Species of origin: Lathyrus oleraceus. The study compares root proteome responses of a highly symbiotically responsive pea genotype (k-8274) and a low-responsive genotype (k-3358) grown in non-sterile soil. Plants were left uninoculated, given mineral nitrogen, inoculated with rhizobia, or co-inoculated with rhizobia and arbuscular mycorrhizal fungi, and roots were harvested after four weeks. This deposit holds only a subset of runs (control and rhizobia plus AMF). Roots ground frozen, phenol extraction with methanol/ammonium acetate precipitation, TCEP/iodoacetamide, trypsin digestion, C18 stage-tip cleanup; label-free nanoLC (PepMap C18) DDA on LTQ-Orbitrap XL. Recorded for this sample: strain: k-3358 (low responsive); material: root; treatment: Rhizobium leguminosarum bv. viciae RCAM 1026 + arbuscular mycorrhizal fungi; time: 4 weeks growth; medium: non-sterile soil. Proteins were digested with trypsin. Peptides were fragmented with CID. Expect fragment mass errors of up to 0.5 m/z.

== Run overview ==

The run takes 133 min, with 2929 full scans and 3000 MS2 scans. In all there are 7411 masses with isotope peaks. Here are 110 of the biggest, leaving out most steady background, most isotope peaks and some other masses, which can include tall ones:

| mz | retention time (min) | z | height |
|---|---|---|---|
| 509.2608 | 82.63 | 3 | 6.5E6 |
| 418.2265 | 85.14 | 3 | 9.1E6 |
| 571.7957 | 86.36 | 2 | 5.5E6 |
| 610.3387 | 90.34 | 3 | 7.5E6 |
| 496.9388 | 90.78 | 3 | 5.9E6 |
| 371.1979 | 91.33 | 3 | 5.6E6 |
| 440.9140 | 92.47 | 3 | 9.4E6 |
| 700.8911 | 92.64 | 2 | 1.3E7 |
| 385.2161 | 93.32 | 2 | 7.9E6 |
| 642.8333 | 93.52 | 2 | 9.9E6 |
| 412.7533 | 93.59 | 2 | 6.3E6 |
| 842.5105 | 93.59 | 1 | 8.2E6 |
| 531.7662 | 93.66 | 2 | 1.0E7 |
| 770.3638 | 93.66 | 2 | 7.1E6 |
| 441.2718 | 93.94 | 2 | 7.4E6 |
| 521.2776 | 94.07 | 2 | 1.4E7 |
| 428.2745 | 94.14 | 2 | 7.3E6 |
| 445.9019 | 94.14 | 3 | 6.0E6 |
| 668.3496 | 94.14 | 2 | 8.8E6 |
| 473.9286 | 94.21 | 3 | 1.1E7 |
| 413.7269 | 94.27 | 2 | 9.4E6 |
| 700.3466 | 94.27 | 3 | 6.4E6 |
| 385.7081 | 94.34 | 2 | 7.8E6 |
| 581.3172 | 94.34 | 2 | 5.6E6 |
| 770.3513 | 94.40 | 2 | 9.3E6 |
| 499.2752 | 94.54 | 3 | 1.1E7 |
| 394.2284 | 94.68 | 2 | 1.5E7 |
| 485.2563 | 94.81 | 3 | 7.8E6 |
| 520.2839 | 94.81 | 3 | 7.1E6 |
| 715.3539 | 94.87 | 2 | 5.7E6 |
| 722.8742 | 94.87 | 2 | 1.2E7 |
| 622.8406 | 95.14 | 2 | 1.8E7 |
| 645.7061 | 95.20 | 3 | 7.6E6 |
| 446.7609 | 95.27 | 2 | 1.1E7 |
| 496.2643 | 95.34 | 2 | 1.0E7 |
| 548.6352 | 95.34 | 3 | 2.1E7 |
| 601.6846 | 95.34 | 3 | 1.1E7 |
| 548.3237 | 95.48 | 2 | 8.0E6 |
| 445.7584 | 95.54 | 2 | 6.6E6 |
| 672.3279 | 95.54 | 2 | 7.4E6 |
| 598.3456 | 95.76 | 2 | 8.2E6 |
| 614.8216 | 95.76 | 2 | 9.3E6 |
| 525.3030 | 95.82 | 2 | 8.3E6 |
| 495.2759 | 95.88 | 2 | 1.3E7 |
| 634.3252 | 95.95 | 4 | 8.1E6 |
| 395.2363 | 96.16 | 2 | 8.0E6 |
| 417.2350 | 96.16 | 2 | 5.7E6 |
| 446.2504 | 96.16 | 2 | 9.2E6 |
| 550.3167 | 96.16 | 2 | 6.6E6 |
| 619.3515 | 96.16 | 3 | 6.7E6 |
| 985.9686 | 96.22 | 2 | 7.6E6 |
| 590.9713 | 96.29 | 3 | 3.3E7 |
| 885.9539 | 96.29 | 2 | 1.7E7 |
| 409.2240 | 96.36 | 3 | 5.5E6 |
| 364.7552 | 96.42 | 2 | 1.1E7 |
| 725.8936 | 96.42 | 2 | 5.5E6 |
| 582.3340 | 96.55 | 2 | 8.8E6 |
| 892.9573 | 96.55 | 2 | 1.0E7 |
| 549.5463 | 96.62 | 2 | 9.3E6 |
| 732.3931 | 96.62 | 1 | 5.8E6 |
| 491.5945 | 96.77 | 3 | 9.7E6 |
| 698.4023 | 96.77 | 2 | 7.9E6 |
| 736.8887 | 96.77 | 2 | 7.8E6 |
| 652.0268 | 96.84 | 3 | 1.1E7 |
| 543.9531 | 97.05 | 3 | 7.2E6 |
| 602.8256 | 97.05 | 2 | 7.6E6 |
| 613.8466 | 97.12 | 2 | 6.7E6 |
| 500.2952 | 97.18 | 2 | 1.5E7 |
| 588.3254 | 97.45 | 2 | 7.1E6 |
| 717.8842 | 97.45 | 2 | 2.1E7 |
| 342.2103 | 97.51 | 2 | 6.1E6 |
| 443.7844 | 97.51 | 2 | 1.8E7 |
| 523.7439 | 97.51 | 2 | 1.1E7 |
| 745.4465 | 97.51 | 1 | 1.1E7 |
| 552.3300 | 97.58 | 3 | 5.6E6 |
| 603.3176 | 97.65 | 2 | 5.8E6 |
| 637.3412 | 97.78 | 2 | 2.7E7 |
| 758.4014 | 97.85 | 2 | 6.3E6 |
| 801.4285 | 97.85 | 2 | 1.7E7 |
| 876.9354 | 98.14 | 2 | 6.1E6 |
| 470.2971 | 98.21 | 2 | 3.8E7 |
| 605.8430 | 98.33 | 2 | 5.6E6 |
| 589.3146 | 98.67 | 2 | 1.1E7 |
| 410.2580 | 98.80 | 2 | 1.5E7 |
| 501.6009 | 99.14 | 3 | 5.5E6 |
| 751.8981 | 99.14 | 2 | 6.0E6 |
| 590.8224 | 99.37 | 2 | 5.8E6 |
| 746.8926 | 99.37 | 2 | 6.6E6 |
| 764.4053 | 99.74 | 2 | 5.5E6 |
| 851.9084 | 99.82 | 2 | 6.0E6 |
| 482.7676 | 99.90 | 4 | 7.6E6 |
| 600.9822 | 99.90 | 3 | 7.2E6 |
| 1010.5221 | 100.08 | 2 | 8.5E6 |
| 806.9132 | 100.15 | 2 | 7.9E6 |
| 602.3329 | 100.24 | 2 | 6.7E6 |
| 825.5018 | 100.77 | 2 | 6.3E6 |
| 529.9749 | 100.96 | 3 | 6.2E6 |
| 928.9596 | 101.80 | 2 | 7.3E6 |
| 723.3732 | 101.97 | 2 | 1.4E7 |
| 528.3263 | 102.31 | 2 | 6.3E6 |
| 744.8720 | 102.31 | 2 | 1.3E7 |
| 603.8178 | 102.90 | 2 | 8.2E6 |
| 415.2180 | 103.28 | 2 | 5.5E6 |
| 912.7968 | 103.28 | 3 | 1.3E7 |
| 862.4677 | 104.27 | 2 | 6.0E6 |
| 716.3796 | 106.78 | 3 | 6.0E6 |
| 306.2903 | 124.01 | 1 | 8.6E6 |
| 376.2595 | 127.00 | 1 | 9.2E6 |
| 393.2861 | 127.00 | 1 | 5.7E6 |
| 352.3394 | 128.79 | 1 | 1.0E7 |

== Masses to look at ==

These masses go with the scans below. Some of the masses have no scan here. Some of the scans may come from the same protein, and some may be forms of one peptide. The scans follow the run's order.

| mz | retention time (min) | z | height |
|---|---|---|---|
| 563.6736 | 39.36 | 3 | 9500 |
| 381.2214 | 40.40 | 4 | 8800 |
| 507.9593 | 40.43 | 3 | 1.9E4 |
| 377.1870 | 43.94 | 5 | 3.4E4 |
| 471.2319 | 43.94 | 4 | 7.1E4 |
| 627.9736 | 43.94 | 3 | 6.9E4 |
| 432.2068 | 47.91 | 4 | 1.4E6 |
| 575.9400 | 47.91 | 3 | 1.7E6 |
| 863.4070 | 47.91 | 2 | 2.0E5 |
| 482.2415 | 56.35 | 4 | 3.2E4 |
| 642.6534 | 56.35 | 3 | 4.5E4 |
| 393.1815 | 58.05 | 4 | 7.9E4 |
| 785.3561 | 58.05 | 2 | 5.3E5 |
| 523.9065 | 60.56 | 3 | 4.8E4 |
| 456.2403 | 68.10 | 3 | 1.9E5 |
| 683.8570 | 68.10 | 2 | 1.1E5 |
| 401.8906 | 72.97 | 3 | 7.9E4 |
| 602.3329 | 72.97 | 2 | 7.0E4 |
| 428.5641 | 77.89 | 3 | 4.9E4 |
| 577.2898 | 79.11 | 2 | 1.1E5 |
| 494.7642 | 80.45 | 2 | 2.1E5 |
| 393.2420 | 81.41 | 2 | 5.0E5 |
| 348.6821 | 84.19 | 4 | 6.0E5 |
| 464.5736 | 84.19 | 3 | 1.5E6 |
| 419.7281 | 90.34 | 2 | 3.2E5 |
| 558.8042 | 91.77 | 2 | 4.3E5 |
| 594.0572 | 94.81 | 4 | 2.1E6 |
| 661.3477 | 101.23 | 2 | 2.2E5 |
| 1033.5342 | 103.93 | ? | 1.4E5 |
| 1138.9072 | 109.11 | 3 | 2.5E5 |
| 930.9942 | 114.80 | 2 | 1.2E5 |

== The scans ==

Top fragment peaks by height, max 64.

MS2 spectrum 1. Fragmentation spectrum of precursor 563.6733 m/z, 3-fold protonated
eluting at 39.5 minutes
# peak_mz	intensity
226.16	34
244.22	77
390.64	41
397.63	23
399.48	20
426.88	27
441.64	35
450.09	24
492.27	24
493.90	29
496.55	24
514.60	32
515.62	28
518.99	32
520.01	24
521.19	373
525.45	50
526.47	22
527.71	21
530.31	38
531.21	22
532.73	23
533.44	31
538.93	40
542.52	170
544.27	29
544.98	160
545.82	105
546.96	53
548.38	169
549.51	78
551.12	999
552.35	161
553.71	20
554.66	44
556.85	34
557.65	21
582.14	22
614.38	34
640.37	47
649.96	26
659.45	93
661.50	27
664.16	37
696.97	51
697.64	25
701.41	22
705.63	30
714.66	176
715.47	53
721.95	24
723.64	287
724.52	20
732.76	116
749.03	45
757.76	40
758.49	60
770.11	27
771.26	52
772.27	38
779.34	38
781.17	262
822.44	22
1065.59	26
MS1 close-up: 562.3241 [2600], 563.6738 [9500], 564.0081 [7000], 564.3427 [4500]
Identified fragments: y2 +PK (244.22), y6 (640.37), y10 (1065.59), y10++ (533.44), y12++ +KK (661.50), y13++ +A (696.97), y14++ +A (732.76), y15++ +P (781.17), y15+++ (521.19), b14-H2O++ (714.66), b14++ or y14-H2O++ (723.64)
Peptide: KPAAKKPAEKAPVEPK, secure, 99%
Source protein: Histone H2B (KIW84_064704, A0A9D4WDB6)

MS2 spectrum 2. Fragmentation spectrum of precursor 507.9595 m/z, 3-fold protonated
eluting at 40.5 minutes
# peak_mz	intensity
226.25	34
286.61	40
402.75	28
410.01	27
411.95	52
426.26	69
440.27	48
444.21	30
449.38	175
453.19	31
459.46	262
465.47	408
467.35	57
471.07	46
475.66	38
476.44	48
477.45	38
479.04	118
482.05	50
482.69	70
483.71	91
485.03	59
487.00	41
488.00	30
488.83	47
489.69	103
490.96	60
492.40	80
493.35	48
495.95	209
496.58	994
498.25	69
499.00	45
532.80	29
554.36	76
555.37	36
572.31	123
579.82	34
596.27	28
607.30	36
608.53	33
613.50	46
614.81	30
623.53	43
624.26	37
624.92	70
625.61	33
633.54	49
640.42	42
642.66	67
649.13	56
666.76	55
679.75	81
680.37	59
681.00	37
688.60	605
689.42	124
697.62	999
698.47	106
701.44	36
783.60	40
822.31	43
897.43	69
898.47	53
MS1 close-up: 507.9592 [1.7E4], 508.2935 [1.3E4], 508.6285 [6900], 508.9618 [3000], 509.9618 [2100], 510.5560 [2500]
Identified fragments: y5 (572.31), y6 +E (701.44), y8 +PV (897.43), y8++ (449.38), y13++ (697.62), y13+++ (465.47), b4 (426.26), b13++ (688.60), b6-H2O (607.30), b13+++ or y13-H2O+++ (459.46), b13-H2O++ or b13-NH3++ (679.75)
Peptide: KPAEKAPVEPKAEK, secure, 99%
Source protein: Histone H2B (KIW84_064704, A0A9D4WDB6)

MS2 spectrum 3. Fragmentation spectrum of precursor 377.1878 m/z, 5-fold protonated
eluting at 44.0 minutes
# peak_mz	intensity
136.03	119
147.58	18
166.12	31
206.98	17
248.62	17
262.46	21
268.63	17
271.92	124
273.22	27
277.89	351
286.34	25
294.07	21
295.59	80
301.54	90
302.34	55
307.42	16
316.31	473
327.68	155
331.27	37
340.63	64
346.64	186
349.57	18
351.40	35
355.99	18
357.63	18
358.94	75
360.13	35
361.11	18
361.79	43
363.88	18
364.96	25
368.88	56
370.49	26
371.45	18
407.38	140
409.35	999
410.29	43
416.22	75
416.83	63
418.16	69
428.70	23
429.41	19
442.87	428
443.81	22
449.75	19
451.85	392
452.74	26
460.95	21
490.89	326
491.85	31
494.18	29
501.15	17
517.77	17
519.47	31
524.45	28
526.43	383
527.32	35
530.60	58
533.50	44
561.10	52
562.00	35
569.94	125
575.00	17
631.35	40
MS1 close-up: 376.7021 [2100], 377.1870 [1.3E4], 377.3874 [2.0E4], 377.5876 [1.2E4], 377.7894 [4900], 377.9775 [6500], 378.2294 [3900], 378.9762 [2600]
Identified fragments: y2 +RR (331.27), y7++ (409.35), y8++ +Y (490.89), y8+++ (327.68), y9++ +A (526.43), y10++ +S (569.94), b2 +RH (294.07), b4 +AE (494.18), b8++ (451.85), b8+++ (301.54), b7-H2O++ (407.38), b8-H2O++ (442.87), b5++ or y5++ (316.31), imm(Y) (136.03)
Peptide: RHAEHISAYGEGNERR, secure, 99%
Source protein: Glutamine synthetase (gs, A1IVX1)

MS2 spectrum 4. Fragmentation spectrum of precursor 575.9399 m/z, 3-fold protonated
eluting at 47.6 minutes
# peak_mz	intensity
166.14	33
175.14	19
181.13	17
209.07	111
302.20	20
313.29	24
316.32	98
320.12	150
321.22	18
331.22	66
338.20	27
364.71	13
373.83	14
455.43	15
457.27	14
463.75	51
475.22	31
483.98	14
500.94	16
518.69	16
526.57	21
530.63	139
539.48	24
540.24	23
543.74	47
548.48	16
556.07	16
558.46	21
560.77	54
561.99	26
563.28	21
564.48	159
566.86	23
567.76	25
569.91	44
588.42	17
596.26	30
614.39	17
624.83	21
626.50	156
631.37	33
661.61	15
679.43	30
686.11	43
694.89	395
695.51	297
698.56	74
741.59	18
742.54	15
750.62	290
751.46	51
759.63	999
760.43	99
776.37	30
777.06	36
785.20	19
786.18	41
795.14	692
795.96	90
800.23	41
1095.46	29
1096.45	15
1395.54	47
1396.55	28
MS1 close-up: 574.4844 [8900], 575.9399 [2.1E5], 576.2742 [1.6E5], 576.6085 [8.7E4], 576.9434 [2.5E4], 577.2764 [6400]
Identified fragments: y2 +RR (331.22), y2++ (166.14), y5 +GNE (631.37), y5++ (316.32), y9++ (526.57), y11++ +IS (626.50), y12++ +H (694.89), y12+++ (463.75), y13++ +E (759.63), y14++ +A (795.14), y14+++ (530.63), b2 +HA (209.07), b4 +EH (475.22), b10 (1095.46), b13 +GNE (1395.54), b13++ (698.56), b14++ +R (776.37), y2-H2O (313.29), y10-H2O++ (560.77), y13-H2O++ (750.62), b3-H2O (320.12), b11-H2O++ (567.76), b12-H2O++ (624.83), b10 13C (1096.45), b13 13C (1396.55)
Peptide: HAEHISAYGEGNERR, secure, 99%
Source protein: Glutamine synthetase (gs, A1IVX1)

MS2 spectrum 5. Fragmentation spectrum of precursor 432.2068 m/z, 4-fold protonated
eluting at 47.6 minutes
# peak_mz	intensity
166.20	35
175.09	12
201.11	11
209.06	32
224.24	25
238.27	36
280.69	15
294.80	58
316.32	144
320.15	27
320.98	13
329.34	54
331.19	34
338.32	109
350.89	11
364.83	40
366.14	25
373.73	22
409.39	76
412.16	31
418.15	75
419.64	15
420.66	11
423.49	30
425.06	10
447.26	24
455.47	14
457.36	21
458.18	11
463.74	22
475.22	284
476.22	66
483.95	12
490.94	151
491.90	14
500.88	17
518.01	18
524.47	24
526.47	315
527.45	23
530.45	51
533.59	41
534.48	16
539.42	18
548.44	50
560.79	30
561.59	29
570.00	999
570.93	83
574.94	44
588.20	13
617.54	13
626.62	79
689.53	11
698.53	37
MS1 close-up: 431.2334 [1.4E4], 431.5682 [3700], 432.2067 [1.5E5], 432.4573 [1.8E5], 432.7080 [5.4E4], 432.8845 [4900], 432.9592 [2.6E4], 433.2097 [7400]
The same neutral mass as scan 4, at another charge and at about the same time. Recurring here: scan 4's b2, b4, b13++, y2, y5++ and y9++.
Identified fragments: y2 +RR (331.19), y5++ +GNE (316.32), y7++ +GE (409.39), y8++ +Y (490.94), y9++ +A (526.47), y10++ +S (570.00), b2 +HA (209.06), b4 +EH (475.22), b7++ +ISA (373.73), b10++ +YGE (548.44), b13++ +GNE (698.53), b3-H2O (320.15), b6++ or b3 (338.32), b4 13C (476.22)
Peptide: HAEHISAYGEGNERR, secure, 99%
Source protein: Glutamine synthetase (gs, A1IVX1)

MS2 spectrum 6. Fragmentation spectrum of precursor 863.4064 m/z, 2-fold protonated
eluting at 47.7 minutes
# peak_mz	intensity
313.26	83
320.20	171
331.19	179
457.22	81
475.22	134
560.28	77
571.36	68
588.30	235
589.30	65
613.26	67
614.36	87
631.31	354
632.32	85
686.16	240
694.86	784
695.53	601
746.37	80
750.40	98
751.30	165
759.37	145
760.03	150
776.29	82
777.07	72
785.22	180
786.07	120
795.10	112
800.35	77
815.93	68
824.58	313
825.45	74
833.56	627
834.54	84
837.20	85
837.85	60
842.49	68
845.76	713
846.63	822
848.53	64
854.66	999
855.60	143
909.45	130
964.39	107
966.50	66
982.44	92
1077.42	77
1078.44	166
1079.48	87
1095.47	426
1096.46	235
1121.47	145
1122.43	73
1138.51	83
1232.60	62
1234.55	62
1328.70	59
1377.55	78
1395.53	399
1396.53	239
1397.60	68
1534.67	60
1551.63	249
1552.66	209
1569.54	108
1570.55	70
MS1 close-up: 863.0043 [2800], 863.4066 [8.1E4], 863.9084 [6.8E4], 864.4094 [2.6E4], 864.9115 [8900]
The same neutral mass as scan 4, at another charge and at about the same time. Recurring here: scan 4's b10, b13, b14++, y2, y5, y12++, y13++ and y14++.
Identified fragments: y2 +RR (331.19), y5 +GNE (631.31), y10 (1138.51), y12++ +HI (694.86), y13++ +E (759.37), y14++ +A (795.10), b4 (475.22), b5 +I (588.30), b7 +SA (746.37), b8 +Y (909.45), b9 +G (966.50), b10 +E (1095.47), b13 +GNE (1395.53), b14 +R (1551.63), b14++ (776.29), y2-H2O (313.26), y5-H2O (613.26), y5-NH3 (614.36), y7-NH3 (800.35), y10-NH3 (1121.47), y11-NH3 (1234.55), y13-H2O++ (750.40), b3-H2O (320.20), b4-H2O (457.22), b10-H2O (1077.42), b13-H2O (1377.55), b14-NH3 (1534.67), a5 (560.28), precursor-H2O++ (854.66), b5 13C (589.30), y5 13C (632.32), b10 13C (1096.46), y10-NH3 13C (1122.43), b13 13C (1396.53), b14 13C (1552.66)
Peptide: HAEHISAYGEGNERR, secure, 99%
Source protein: Glutamine synthetase (gs, A1IVX1)

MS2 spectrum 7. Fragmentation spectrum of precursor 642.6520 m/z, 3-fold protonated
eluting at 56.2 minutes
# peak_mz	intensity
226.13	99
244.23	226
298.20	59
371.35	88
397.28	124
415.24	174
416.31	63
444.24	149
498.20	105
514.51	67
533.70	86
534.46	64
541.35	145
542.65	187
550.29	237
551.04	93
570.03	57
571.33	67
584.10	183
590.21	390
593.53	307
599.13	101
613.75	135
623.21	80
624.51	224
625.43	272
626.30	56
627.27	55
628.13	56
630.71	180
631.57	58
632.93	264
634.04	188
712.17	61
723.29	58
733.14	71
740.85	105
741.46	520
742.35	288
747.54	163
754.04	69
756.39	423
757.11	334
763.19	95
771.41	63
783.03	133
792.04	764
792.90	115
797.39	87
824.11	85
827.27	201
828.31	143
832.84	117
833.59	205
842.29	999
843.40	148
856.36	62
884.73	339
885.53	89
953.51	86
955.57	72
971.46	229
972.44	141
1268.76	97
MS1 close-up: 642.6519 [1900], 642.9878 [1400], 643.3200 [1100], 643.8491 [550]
Identified fragments: y2 +PK (244.23), y4 +AE (444.24), y7 +PAE (741.46), y7++ (371.35), y8 +T (842.29), y9 +E (971.46), y10++ +K (550.29), y14++ (756.39), y15++ +A (792.04), y16++ +K (856.36), y16+++ (571.33), y17++ +G (884.73), y17+++ (590.21), y18+++ +A (613.75), b5 (415.24), b8 +PEA (712.17), b9 +D (827.27), b10 +K (955.57), b11++ +E (542.65), b12++ +T (593.53), y2-H2O (226.13), y7-H2O (723.29), y10-H2O++ (541.35), y14-H2O++ (747.54), y15-H2O++ (783.03), b5-H2O (397.28), b7-H2O (623.21), b13-H2O++ (632.93), b17-H2O++ (832.84), b5 13C (416.31), y7 13C (742.35), y8 13C (843.40), y9 13C (972.44)
Peptide: SAGKAPEADKETPAEAEPK, secure, 99%
Source protein: Uncharacterized protein (KIW84_070281, A0A9D4VH50)

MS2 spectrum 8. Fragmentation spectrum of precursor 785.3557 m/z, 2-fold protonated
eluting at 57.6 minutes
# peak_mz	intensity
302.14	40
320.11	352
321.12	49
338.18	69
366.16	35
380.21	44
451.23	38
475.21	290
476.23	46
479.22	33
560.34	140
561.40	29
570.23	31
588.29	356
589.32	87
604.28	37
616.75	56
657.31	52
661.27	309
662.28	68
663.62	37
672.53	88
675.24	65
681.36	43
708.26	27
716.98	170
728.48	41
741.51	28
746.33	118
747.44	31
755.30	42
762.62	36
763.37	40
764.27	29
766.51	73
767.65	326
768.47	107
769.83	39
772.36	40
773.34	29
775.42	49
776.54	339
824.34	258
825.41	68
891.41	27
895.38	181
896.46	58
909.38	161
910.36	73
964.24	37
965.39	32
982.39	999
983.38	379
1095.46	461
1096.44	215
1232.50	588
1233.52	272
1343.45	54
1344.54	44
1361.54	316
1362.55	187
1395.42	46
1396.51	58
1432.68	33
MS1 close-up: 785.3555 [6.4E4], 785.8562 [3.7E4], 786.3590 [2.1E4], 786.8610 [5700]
Against scan 4, this peptide measures about 156.10 Da lighter. The peaks in common include scan 4's b13. Shifted by that mass, divided by the ion's charge: scan 4's y12++ to 616.75 (y11++ here), y13++ to 681.36 (y12++ here), y14++ to 716.98 (y13++ here).
Identified fragments: y5 (604.28), y6 +G (661.27), y7 +Y (824.34), y8 +A (895.38), y9 +S (982.39), y10 +I (1095.46), y11 +H (1232.50), y11++ (616.75), y12 +E (1361.54), y12++ (681.36), y13 +A (1432.68), y13++ (716.98), b3 +HAE (338.18), b5 +HI (588.29), b6 +S (675.24), b7 +A (746.33), b8 +Y (909.38), b13 (1395.42), y12-H2O++ (672.53), b3-H2O (320.11), b5-H2O (570.23), b6-H2O (657.31), b8-H2O (891.41), a5 (560.34), y4 or b4 (475.21), precursor-H2O++ (776.54), b5 13C (589.32), y6 13C (662.28), b7 13C (747.44), y7 13C (825.41), y8 13C (896.46), b8 13C (910.36), y9 13C (983.38), y10 13C (1096.44), y11 13C (1233.52), y12 13C (1362.55)
Peptide: HAEHISAYGEGNER, secure, 99%
Source protein: Glutamine synthetase (gs, A1IVX1)

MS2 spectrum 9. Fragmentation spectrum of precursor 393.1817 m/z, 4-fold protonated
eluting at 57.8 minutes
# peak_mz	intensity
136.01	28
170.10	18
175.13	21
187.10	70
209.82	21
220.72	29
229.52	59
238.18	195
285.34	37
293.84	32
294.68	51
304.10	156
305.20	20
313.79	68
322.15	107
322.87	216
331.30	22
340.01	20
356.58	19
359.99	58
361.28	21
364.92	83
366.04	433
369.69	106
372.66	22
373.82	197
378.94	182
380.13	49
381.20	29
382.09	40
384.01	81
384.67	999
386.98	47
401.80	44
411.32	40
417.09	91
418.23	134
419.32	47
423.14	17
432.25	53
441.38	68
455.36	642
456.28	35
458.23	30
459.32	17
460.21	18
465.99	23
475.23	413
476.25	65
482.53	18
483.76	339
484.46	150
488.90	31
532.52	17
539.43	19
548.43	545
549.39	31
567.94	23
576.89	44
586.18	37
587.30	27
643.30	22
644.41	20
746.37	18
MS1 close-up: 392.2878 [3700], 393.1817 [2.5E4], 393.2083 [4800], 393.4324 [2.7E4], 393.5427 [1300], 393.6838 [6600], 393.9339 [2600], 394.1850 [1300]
Identified fragments: y1 +R (175.13), y2 +E (304.10), y3 +N (418.23), b7 (746.37), b7++ (373.82), b8++ +Y (455.36), b9++ +G (483.76), b10+++ +E (366.04), b11++ +G (576.89), y6-H2O (643.30), b7-H2O++ (364.92), b4++ or y4++ (238.18), y4 or b4 (475.23), y10++ or b10++ (548.43), imm(Y) (136.01), y3 13C (419.32)
Peptide: HAEHISAYGEGNER, secure, 99%
Source protein: Glutamine synthetase (gs, A1IVX1)

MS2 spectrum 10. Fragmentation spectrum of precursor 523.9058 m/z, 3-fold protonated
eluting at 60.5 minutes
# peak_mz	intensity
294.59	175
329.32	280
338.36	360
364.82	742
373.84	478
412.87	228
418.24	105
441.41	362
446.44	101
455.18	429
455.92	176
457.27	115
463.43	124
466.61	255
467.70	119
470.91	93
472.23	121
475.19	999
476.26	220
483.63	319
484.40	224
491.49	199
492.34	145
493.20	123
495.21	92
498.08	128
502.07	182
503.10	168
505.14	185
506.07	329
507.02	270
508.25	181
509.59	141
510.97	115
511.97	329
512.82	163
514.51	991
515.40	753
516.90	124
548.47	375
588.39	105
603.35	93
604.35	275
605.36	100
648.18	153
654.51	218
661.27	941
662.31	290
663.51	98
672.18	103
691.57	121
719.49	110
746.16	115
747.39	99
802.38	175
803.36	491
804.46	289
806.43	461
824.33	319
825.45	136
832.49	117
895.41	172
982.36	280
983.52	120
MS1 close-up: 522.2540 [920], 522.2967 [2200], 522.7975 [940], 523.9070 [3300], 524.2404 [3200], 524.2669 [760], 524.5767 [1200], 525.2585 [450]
Same neutral mass as scan 8, in a different charge state, but 3 min later. The peaks in common include that scan's y5, y6, y7, y8 and y9.
Identified fragments: y3 +NER (418.24), y5 +EG (604.35), y6 +G (661.27), y7 +Y (824.33), y7++ (412.87), y8 +A (895.41), y9 +S (982.36), b5++ (294.59), b6++ +S (338.36), b7++ +A (373.84), b8++ +Y (455.18), b9++ +G (483.63), b7-H2O++ (364.82), y4 or b4 (475.19), y10++ or b10++ (548.47), y5 13C (605.36), y6 13C (662.31), y7 13C (825.45), y9 13C (983.52)
Peptide: HAEHISAYGEGNER, secure, 99%
Source protein: Glutamine synthetase (gs, A1IVX1)

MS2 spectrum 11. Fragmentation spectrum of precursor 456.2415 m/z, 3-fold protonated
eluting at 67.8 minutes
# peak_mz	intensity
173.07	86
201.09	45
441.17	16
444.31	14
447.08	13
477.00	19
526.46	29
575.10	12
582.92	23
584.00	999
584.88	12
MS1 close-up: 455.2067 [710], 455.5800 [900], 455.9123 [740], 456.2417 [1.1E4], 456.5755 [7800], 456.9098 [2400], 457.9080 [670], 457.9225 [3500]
Identified fragments: y10++ (526.46), y11++ +D (584.00), b2 +SI (201.09), a2 (173.07)
Peptide: SIDVATTSETSKK, probable, 90%
Source protein: NAD(P)H dehydrogenase (quinone) (KIW84_074328, A0A9D4ZWQ6)

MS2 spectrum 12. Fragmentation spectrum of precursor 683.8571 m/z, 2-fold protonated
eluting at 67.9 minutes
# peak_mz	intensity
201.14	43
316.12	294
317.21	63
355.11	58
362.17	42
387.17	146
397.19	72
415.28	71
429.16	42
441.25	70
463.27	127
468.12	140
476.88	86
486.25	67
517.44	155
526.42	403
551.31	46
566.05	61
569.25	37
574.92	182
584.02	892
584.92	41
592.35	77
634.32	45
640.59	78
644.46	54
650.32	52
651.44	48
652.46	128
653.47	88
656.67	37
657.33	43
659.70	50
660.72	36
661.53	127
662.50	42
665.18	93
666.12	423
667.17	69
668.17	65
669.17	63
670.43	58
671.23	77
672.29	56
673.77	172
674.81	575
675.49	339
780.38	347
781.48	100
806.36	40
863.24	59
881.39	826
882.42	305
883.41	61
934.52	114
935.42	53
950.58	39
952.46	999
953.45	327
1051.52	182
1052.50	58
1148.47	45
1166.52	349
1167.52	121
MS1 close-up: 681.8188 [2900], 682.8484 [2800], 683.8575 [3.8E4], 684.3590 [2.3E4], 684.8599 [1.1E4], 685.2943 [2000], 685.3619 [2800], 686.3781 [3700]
The same neutral mass as scan 11, at another charge and at about the same time. Shared peaks include scan 11's b2, y10++ and y11++.
Identified fragments: y3 +SKK (362.17), y4 +T (463.27), y5 +E (592.35), y7 +TS (780.38), y8 +T (881.39), y8++ (441.25), y9 +A (952.46), y9++ (476.88), y10 +V (1051.52), y10++ (526.42), y11 +D (1166.52), y11++ (584.02), b2 +SI (201.14), b3 +D (316.12), b4 +V (415.28), b5 +A (486.25), y9-H2O (934.52), y10-H2O++ (517.44), y11-H2O (1148.47), y11-H2O++ (574.92), b4-H2O (397.19), b5-H2O (468.12), b6-H2O (569.25), b7-H2O (670.43), a4 (387.17), precursor-H2O++ (674.81), y7 13C (781.48), y8 13C (882.42), y9 13C (953.45), y10 13C (1052.50), y11 13C (1167.52)
Peptide: SIDVATTSETSKK, secure, 99%
Source protein: NAD(P)H dehydrogenase (quinone) (KIW84_074328, A0A9D4ZWQ6)

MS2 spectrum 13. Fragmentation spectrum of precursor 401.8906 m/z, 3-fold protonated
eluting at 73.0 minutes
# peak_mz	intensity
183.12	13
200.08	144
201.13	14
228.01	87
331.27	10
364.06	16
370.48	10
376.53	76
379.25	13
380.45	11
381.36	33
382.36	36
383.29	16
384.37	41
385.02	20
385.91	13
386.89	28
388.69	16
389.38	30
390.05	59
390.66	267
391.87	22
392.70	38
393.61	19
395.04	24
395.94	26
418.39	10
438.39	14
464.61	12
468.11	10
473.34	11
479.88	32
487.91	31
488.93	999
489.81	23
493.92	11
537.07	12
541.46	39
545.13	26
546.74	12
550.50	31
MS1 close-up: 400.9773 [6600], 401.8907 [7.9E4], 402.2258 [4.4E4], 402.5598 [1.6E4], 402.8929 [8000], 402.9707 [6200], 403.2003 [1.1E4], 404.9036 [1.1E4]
Identified fragments: y9++ (488.93), b2 +NI (228.01), a2 (200.08)
Peptide: NITKEEASAIK, probable, 95%
Source protein: 60S ribosomal protein L4 (KIW84_061902, A0A9D4W4E5)

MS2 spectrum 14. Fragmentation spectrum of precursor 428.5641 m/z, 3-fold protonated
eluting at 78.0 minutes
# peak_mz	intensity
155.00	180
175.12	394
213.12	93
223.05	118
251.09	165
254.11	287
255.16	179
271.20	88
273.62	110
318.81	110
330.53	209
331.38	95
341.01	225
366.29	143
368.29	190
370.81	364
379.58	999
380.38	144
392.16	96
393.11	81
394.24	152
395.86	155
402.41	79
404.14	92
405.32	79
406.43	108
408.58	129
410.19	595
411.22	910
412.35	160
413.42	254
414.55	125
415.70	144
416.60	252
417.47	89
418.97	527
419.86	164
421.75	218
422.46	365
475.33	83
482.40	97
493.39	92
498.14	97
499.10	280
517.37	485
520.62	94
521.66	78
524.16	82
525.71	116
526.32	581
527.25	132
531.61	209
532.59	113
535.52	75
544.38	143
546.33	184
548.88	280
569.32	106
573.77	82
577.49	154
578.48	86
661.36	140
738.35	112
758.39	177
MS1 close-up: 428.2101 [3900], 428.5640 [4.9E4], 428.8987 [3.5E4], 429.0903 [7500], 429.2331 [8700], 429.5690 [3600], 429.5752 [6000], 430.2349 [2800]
Identified fragments: y4 (475.33), y5 +A (546.33), y6 +D (661.36), y7 +P (758.39), y7++ (379.58), y10++ +GAF (517.37), y11++ +I (573.77), b2 +HI (251.09), b5 +GAF (526.32), b7 +PD (738.35), b11++ (569.32), y7-H2O++ (370.81), b5 13C (527.25)
Peptide: HIGAFPDAEKAK, secure, 99%
Source protein: 60S ribosomal protein L4 (KIW84_061902, A0A9D4W4E5)

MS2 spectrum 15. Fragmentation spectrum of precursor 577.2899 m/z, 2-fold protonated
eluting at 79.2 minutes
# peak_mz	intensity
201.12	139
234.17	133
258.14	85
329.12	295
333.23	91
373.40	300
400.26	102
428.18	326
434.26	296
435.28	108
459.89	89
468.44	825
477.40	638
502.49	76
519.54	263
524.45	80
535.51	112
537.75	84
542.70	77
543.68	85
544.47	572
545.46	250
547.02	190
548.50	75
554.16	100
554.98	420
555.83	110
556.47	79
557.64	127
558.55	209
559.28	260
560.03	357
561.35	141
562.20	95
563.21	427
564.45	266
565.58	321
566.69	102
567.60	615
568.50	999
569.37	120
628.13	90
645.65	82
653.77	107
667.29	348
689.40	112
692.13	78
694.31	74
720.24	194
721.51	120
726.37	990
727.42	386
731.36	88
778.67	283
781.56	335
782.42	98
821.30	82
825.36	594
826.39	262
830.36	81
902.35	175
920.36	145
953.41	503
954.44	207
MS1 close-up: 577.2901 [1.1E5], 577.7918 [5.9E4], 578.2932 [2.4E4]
Identified fragments: y2 +SK (234.17), y3 +V (333.23), y4 +T (434.26), y5 +E (563.21), y6 +Y (726.37), y7 +V (825.36), y8 +Q (953.41), y8++ (477.40), b2 +AE (201.12), b3 +Q (329.12), b4 +V (428.18), b6 +YE (720.24), b7 +T (821.30), b8 +V (920.36), b8-H2O (902.35), a4 (400.26), precursor-H2O++ (568.50), y4 13C (435.28), y6 13C (727.42), y7 13C (826.39), y8 13C (954.44)
Peptide: AEQVYETVSK, secure, 99%
Source protein: HMA domain-containing protein (KIW84_062927, A0A9D5A453)

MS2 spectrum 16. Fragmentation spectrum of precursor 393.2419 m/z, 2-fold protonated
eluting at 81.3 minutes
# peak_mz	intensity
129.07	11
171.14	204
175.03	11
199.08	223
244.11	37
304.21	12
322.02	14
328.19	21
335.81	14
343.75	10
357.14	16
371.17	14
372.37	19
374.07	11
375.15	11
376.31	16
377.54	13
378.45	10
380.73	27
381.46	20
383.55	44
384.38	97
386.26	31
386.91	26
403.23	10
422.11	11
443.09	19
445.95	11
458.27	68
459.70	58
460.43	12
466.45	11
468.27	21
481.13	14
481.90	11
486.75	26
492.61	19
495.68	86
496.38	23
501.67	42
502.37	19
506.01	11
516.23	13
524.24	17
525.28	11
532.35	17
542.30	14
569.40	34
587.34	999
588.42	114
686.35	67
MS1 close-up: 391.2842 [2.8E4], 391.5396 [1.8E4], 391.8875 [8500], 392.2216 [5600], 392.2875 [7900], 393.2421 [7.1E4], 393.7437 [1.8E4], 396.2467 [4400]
Identified fragments: y2 +PK (244.11), y4 +TL (458.27), y5 +E (587.34), y6 +V (686.35), b2 +VV (199.08), b3 +E (328.19), y5-H2O (569.40), a2 (171.14), precursor-H2O++ (384.38), y5 13C (588.42)
Peptide: VVETLPK, secure, 99%
Source protein: NAD(P)H dehydrogenase (quinone) (KIW84_074328, A0A9D4ZWQ6)

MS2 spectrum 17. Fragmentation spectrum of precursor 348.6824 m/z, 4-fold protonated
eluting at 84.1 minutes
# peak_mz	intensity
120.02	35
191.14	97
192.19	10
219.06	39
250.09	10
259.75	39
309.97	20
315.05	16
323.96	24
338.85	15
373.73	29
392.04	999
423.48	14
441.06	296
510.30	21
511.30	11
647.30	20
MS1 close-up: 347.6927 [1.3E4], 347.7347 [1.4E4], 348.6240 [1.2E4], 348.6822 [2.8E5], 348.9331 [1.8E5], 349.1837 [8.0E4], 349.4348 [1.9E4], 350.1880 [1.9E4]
Identified fragments: y4++ (259.75), y10+++ (392.04), y11+++ +F (441.06), b2 +AF (219.06), a2 (191.14), imm(F) (120.02)
Peptide: AFGRDVVEAHYK, secure, 99%
Source protein: Glutamine synthetase (gs, A1IVX1)

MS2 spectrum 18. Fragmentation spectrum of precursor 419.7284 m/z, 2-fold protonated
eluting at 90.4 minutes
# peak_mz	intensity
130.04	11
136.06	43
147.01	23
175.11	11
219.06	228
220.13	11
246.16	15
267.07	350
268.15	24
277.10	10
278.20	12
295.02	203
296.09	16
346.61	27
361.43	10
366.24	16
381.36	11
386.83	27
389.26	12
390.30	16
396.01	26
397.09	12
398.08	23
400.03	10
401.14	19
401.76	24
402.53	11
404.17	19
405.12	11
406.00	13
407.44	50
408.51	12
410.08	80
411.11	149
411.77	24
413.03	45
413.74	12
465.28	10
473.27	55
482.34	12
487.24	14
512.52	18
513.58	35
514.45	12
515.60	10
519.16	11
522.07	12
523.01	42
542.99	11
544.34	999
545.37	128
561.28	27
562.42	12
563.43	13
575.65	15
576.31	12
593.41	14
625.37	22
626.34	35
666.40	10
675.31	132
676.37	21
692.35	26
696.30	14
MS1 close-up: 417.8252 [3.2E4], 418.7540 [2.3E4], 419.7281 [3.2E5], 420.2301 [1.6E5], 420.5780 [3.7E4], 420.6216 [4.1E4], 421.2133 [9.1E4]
Identified fragments: y1 +K (147.01), y4 +NIV (473.27), y5 +A (544.34), y6 +M (675.31), b2 +YM (295.02), b6 (692.35), a2 (267.07), y5 13C (545.37), y6 13C (676.37)
Peptide: YMANIVK, secure, 98%
Source protein: NAD(P)H dehydrogenase (quinone) (KIW84_074328, A0A9D4ZWQ6)

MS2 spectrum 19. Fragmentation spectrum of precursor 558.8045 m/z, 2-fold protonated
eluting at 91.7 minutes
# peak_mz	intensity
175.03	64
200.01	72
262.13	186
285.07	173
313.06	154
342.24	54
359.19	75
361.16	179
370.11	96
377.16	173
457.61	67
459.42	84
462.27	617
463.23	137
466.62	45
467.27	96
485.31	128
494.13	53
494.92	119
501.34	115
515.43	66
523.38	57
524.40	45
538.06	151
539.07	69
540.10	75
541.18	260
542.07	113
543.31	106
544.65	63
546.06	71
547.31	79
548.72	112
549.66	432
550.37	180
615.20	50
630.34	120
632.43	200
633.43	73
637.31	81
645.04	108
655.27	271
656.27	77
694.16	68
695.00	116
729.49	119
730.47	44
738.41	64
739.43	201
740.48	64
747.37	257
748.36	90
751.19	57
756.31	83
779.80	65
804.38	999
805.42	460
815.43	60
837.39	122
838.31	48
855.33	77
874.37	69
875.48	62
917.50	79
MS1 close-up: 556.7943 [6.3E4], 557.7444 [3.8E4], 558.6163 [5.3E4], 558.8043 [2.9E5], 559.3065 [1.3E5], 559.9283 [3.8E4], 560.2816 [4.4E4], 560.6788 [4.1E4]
Identified fragments: y1 +R (175.03), y2 +S (262.13), y3 +V (361.16), y4 +T (462.27), y6 +AV (632.43), y7 +D (747.37), y8 +G (804.38), y9 +L (917.50), y9++ (459.42), y10++ +A (494.92), y11++ +G (523.38), b3 +AGA (200.01), b4 +L (313.06), b5 +G (370.11), b6 +D (485.31), b8 +AV (655.27), b9 +T (756.31), b10 +V (855.33), b6-H2O (467.27), b8-H2O (637.31), b9-H2O (738.41), b10-H2O (837.39), a4 (285.07), a5 (342.24), precursor-H2O++ (549.66), y4 13C (463.23), y6 13C (633.43), b8 13C (656.27), y7 13C (748.36), y8 13C (805.42), b10-H2O 13C (838.31)
Peptide: AGALGDAVTVSR, secure, 99%
Source protein: Large ribosomal subunit protein eL22 (KIW84_064087, A0A9D4W9C9)

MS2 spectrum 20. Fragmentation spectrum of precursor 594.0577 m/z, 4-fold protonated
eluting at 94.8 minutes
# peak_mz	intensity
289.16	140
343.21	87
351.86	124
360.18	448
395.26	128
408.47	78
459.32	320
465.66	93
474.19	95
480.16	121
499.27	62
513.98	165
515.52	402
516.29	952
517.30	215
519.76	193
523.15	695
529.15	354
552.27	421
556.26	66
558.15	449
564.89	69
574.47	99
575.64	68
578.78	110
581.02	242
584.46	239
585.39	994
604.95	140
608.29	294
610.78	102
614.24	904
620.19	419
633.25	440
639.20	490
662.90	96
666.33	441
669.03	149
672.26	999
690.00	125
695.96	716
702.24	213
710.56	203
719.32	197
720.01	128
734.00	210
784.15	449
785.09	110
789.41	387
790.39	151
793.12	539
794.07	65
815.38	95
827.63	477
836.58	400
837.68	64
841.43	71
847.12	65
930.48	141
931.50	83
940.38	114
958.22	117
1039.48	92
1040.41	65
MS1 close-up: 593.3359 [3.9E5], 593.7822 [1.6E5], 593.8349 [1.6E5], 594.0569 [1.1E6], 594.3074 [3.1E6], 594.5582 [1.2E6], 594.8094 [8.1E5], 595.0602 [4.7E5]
Identified fragments: y2 +NR (289.16), y3 +A (360.18), y4 +V (459.32), y5 +G (516.29), y6++ +W (351.86), y7 +S (789.41), y7++ (395.26), y11++ (633.25), b5 (556.26), b11+++ (408.47), b12++ +N (669.03), b13++ +T (719.32), b13+++ (480.16), b14++ +F (793.12), b14+++ (529.15), b15++ +S (836.58), b15+++ (558.15), b16+++ +W (620.19), b17++ +G (958.22), b17+++ (639.20), b18+++ +V (672.26), b19+++ +A (695.96), y5-NH3 (499.27), b13-H2O++ (710.56), a3 or y3-NH3 (343.21), y6 or y19+++ (702.24), y5 13C (517.30), y7 13C (790.39)
Peptide: RLTGKHETADINTFSWGVANR, secure, 99%
Source protein: Glutamine synthetase (gs, A1IVX1)

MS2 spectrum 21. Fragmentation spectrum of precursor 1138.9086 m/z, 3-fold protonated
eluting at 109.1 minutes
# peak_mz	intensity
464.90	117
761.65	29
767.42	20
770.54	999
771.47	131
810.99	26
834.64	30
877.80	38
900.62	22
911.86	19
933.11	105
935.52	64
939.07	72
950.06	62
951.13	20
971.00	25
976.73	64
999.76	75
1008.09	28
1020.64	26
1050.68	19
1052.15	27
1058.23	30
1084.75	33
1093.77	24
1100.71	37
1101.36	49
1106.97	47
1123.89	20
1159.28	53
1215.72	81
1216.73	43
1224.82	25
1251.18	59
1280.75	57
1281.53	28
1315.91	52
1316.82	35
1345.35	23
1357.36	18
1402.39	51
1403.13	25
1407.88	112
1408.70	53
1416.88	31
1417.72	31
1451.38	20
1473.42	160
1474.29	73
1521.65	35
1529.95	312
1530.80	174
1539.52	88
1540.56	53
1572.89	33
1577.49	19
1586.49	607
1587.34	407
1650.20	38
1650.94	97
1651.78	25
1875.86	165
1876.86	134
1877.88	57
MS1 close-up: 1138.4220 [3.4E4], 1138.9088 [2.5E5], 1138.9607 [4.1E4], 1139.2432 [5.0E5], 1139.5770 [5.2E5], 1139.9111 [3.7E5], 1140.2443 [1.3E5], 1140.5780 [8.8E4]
Identified fragments: y13 (1417.72), y17 (1875.86), y25++ (1402.39), b13 (1539.52), b13++ (770.54), b15++ +PY (900.62), b16++ +V (950.06), b17++ +V (999.76), b19++ +TS (1093.77), b20++ +M (1159.28), b21++ +I (1215.72), b22++ +A (1251.18), b25++ +ETT (1416.88), b26++ +I (1473.42), b27++ +L (1529.95), b28++ +L (1586.49), b13-H2O (1521.65), b25-H2O++ (1407.88), b13 13C (1540.56), y17 13C (1876.86)
Peptide: GYFEDRRPASNMDPYVVTSMIAETTILLKP, secure, 99%
Source protein: Glutamine synthetase (gs, A1IVX1)

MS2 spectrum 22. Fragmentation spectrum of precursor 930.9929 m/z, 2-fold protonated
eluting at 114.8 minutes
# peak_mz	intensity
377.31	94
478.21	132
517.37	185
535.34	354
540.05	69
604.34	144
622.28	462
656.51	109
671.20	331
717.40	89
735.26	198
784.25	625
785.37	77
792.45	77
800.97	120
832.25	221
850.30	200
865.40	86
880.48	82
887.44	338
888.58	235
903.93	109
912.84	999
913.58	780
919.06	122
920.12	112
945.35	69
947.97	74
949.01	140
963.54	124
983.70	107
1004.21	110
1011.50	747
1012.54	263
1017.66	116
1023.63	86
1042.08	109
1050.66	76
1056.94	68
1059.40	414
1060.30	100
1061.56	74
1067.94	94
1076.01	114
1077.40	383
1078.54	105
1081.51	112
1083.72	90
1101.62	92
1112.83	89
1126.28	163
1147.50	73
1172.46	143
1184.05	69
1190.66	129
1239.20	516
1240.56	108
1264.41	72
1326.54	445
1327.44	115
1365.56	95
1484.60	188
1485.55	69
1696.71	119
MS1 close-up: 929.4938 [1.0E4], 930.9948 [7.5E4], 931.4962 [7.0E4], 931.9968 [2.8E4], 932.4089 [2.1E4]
Identified fragments: y3 +TEK (377.31), y4 +T (478.21), y5 +G (535.34), y6 +S (622.28), y7 +L (735.26), y8 +D (850.30), y9 +L (963.54), y10 +N (1077.40), y11 +I (1190.66), b6 (671.20), b7 +I (784.25), b9 +NL (1011.50), b10 +D (1126.28), b12 +LS (1326.54), b14 +GT (1484.60), y7-H2O (717.40), y8-H2O (832.25), y9-H2O (945.35), y11-H2O (1172.46), y15-H2O++ (800.97), b5-H2O (540.05), b8-H2O (880.48), b13-H2O (1365.56), b16-H2O (1696.71), b7 13C (785.37), b9 13C (1012.54), y10 13C (1078.54), b12 13C (1327.44), b14 13C (1485.55)
Peptide: (ac)-SLLSDLINLDLSGTTEK, secure, 99%
Source protein: Glutamine synthetase (gs, A1IVX1)

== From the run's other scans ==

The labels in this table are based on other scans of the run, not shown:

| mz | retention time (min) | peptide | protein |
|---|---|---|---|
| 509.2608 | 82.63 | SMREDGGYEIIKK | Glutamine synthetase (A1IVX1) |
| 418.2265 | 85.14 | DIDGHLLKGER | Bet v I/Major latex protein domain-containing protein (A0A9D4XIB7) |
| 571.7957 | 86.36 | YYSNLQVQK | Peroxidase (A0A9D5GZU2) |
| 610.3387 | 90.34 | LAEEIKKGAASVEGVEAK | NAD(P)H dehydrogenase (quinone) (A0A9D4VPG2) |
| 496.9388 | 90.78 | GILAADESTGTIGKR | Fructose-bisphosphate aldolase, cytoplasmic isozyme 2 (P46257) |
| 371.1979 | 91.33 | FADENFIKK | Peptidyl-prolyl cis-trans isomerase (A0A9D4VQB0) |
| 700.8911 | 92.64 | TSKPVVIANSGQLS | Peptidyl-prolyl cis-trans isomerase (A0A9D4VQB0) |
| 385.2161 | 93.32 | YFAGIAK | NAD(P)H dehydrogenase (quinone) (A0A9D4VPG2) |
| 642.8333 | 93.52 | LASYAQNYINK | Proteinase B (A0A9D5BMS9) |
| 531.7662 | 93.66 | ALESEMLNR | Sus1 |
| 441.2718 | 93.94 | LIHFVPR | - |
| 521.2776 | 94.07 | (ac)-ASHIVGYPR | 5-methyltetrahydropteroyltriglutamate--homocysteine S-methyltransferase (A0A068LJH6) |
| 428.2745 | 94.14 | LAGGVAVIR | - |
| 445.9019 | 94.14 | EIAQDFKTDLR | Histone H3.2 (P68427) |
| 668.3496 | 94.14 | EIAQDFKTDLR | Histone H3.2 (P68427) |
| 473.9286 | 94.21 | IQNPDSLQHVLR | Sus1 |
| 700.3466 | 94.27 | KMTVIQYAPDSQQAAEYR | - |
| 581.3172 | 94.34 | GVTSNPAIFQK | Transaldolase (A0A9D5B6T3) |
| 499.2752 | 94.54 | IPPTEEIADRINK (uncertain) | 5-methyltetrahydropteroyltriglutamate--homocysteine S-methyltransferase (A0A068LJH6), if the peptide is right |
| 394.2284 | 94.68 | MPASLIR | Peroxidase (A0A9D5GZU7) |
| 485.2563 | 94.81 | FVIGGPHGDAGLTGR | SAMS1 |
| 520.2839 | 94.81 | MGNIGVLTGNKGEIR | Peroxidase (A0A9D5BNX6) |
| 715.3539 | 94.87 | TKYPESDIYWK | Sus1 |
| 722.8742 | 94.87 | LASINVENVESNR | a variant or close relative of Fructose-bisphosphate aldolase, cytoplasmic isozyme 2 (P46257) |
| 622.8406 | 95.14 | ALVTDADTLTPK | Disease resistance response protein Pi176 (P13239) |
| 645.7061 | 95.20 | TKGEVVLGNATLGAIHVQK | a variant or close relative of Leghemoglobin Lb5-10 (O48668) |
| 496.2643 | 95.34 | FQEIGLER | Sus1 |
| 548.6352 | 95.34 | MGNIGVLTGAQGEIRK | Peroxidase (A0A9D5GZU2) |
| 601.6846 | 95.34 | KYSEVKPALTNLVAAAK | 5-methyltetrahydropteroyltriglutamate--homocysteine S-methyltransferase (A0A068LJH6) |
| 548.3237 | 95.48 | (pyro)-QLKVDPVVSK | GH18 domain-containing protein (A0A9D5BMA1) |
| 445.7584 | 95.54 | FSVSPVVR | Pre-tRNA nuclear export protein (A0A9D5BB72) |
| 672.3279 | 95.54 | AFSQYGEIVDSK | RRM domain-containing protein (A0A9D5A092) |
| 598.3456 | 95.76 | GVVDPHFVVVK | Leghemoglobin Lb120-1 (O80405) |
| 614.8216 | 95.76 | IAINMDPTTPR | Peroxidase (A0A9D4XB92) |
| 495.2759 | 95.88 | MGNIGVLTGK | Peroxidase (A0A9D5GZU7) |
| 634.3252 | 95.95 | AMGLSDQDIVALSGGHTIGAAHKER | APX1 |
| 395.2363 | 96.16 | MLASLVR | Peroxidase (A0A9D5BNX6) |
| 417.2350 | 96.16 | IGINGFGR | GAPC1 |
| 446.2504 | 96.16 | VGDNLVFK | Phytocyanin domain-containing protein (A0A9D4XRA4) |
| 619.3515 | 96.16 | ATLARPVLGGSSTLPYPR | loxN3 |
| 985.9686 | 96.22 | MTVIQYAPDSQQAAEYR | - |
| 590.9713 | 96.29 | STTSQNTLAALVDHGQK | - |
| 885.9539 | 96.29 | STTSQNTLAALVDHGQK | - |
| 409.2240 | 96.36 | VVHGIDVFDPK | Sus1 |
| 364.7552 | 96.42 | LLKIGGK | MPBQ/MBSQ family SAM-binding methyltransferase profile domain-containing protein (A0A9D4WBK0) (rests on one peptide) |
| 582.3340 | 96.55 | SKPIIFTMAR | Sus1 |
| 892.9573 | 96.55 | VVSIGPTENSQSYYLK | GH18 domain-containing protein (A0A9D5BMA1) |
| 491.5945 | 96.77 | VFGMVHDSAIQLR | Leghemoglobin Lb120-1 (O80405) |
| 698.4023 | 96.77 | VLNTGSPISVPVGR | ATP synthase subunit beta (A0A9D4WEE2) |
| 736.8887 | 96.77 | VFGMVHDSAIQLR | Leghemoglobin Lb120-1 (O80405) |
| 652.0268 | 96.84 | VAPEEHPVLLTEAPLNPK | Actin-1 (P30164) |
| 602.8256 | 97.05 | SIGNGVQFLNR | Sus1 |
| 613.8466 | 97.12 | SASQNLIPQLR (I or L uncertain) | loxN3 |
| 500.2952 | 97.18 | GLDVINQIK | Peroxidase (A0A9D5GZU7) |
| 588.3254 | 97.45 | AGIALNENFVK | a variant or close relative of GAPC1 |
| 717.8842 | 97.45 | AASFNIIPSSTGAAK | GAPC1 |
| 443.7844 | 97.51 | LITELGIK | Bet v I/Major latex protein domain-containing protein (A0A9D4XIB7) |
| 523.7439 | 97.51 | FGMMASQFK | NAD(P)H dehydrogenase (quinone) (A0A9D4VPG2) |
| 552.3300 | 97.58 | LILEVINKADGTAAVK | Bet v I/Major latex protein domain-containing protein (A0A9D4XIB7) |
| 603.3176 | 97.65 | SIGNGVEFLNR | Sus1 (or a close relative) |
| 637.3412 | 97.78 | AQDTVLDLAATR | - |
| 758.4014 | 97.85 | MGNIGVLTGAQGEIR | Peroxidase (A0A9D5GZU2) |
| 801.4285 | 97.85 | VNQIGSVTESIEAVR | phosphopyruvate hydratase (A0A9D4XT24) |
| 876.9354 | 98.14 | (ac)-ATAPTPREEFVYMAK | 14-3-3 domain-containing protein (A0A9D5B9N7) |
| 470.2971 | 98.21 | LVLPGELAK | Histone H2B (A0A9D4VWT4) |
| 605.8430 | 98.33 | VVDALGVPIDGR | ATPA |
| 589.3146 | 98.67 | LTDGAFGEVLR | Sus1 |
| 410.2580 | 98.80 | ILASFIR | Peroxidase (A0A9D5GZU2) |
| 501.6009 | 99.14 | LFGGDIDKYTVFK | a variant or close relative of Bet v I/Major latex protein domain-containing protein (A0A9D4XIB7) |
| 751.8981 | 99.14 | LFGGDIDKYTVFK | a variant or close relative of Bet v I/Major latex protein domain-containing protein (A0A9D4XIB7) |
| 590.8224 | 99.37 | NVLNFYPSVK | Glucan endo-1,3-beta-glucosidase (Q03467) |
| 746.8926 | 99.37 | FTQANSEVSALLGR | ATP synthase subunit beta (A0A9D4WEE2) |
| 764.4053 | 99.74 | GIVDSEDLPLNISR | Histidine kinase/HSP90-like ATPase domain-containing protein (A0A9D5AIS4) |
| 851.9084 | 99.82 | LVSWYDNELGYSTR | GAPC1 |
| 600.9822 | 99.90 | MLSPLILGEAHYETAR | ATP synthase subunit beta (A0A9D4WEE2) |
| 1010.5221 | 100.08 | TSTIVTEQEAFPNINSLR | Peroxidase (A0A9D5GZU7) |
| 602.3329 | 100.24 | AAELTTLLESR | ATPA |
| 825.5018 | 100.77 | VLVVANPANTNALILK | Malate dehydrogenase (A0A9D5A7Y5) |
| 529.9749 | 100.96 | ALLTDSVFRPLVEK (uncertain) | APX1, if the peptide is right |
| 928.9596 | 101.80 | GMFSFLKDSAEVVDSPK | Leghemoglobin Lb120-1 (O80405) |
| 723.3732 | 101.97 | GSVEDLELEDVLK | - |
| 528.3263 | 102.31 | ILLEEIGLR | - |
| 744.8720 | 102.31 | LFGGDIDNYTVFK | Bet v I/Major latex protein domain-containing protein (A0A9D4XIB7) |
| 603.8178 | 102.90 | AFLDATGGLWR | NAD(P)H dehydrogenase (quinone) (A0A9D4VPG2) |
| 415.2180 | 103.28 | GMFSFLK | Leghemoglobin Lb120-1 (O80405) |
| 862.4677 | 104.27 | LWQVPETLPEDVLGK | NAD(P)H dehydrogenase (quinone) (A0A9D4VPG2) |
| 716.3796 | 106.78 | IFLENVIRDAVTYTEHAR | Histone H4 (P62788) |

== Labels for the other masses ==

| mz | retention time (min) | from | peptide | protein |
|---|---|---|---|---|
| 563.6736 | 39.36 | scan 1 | KPAAKKPAEKAPVEPK | Histone H2B (A0A9D4WDB6) |
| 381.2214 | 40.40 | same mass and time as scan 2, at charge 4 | KPAEKAPVEPKAEK | Histone H2B (A0A9D4WDB6) |
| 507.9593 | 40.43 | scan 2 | KPAEKAPVEPKAEK | Histone H2B (A0A9D4WDB6) |
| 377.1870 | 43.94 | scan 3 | RHAEHISAYGEGNERR | Glutamine synthetase (A1IVX1) |
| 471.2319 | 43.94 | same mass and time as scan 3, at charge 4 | RHAEHISAYGEGNERR | Glutamine synthetase (A1IVX1) |
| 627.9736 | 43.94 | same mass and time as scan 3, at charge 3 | RHAEHISAYGEGNERR | Glutamine synthetase (A1IVX1) |
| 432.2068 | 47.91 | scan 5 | HAEHISAYGEGNERR | Glutamine synthetase (A1IVX1) |
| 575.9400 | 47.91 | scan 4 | HAEHISAYGEGNERR | Glutamine synthetase (A1IVX1) |
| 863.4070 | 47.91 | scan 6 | HAEHISAYGEGNERR | Glutamine synthetase (A1IVX1) |
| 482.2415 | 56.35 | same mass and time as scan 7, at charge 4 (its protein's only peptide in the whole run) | SAGKAPEADKETPAEAEPK | Uncharacterized protein (A0A9D4VH50) (rests on one peptide) |
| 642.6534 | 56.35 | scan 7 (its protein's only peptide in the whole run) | SAGKAPEADKETPAEAEPK | Uncharacterized protein (A0A9D4VH50) (rests on one peptide) |
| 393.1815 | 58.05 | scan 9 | HAEHISAYGEGNER | Glutamine synthetase (A1IVX1) |
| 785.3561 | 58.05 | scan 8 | HAEHISAYGEGNER | Glutamine synthetase (A1IVX1) |
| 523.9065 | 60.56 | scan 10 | HAEHISAYGEGNER | Glutamine synthetase (A1IVX1) |
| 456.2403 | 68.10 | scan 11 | SIDVATTSETSKK | NAD(P)H dehydrogenase (quinone) (A0A9D4ZWQ6) |
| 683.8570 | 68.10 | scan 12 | SIDVATTSETSKK | NAD(P)H dehydrogenase (quinone) (A0A9D4ZWQ6) |
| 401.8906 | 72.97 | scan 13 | NITKEEASAIK | 60S ribosomal protein L4 (A0A9D4W4E5) |
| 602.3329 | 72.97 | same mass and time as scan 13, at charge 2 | NITKEEASAIK | 60S ribosomal protein L4 (A0A9D4W4E5) |
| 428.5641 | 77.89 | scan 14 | HIGAFPDAEKAK | 60S ribosomal protein L4 (A0A9D4W4E5) |
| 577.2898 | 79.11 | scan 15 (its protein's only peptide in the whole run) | AEQVYETVSK | HMA domain-containing protein (A0A9D5A453) (rests on one peptide) |
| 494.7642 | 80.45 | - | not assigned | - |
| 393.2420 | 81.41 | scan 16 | VVETLPK | NAD(P)H dehydrogenase (quinone) (A0A9D4ZWQ6) |
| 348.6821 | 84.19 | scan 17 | AFGRDVVEAHYK | Glutamine synthetase (A1IVX1) |
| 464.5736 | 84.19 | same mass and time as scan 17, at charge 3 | AFGRDVVEAHYK | Glutamine synthetase (A1IVX1) |
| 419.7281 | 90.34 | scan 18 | YMANIVK | NAD(P)H dehydrogenase (quinone) (A0A9D4ZWQ6) |
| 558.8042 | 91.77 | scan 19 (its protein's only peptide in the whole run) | AGALGDAVTVSR | Large ribosomal subunit protein eL22 (A0A9D4W9C9) (rests on one peptide) |
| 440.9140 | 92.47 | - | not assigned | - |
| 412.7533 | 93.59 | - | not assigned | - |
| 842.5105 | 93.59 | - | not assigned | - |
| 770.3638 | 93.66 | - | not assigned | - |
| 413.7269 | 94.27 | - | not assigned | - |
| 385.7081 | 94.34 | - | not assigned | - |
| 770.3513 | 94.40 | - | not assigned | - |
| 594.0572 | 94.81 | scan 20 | RLTGKHETADINTFSWGVANR | Glutamine synthetase (A1IVX1) |
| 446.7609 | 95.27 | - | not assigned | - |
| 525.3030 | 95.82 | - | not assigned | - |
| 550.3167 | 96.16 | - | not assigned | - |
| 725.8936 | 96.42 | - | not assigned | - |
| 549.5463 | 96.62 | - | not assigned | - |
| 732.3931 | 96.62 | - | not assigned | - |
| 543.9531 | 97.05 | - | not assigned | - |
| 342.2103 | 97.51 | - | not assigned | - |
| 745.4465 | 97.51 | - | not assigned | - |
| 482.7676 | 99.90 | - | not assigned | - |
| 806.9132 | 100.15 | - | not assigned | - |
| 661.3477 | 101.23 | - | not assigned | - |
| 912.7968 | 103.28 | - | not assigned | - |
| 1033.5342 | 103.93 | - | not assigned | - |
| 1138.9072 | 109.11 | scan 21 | GYFEDRRPASNMDPYVVTSMIAETTILLKP | Glutamine synthetase (A1IVX1) |
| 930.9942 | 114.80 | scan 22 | (ac)-SLLSDLINLDLSGTTEK | Glutamine synthetase (A1IVX1) |
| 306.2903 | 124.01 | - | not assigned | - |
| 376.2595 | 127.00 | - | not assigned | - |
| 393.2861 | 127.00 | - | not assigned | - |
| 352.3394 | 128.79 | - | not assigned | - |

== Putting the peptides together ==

- Scans 1 and 2: 2 peptides of Histone H2B (KIW84_064704, A0A9D4WDB6). These scans cover residues 35-53 of its 164 residues.
- Scans 3, 4, 5, 6, 8, 9, 10, 17, 20, 21 and 22: 7 peptides of Glutamine synthetase (gs, A1IVX1). These scans cover residues 2-18, 166-177, 276-311 and 327-356 of its 356 residues.
- Scans 11, 12, 16 and 18: 3 peptides of NAD(P)H dehydrogenase (quinone) (KIW84_074328, A0A9D4ZWQ6). These scans cover residues 47-59, 97-103 and 250-256 of its 262 residues.
- Scans 13 and 14: 2 peptides of 60S ribosomal protein L4 (KIW84_061902, A0A9D4W4E5). These scans cover residues 177-188 and 365-375 of its 405 residues.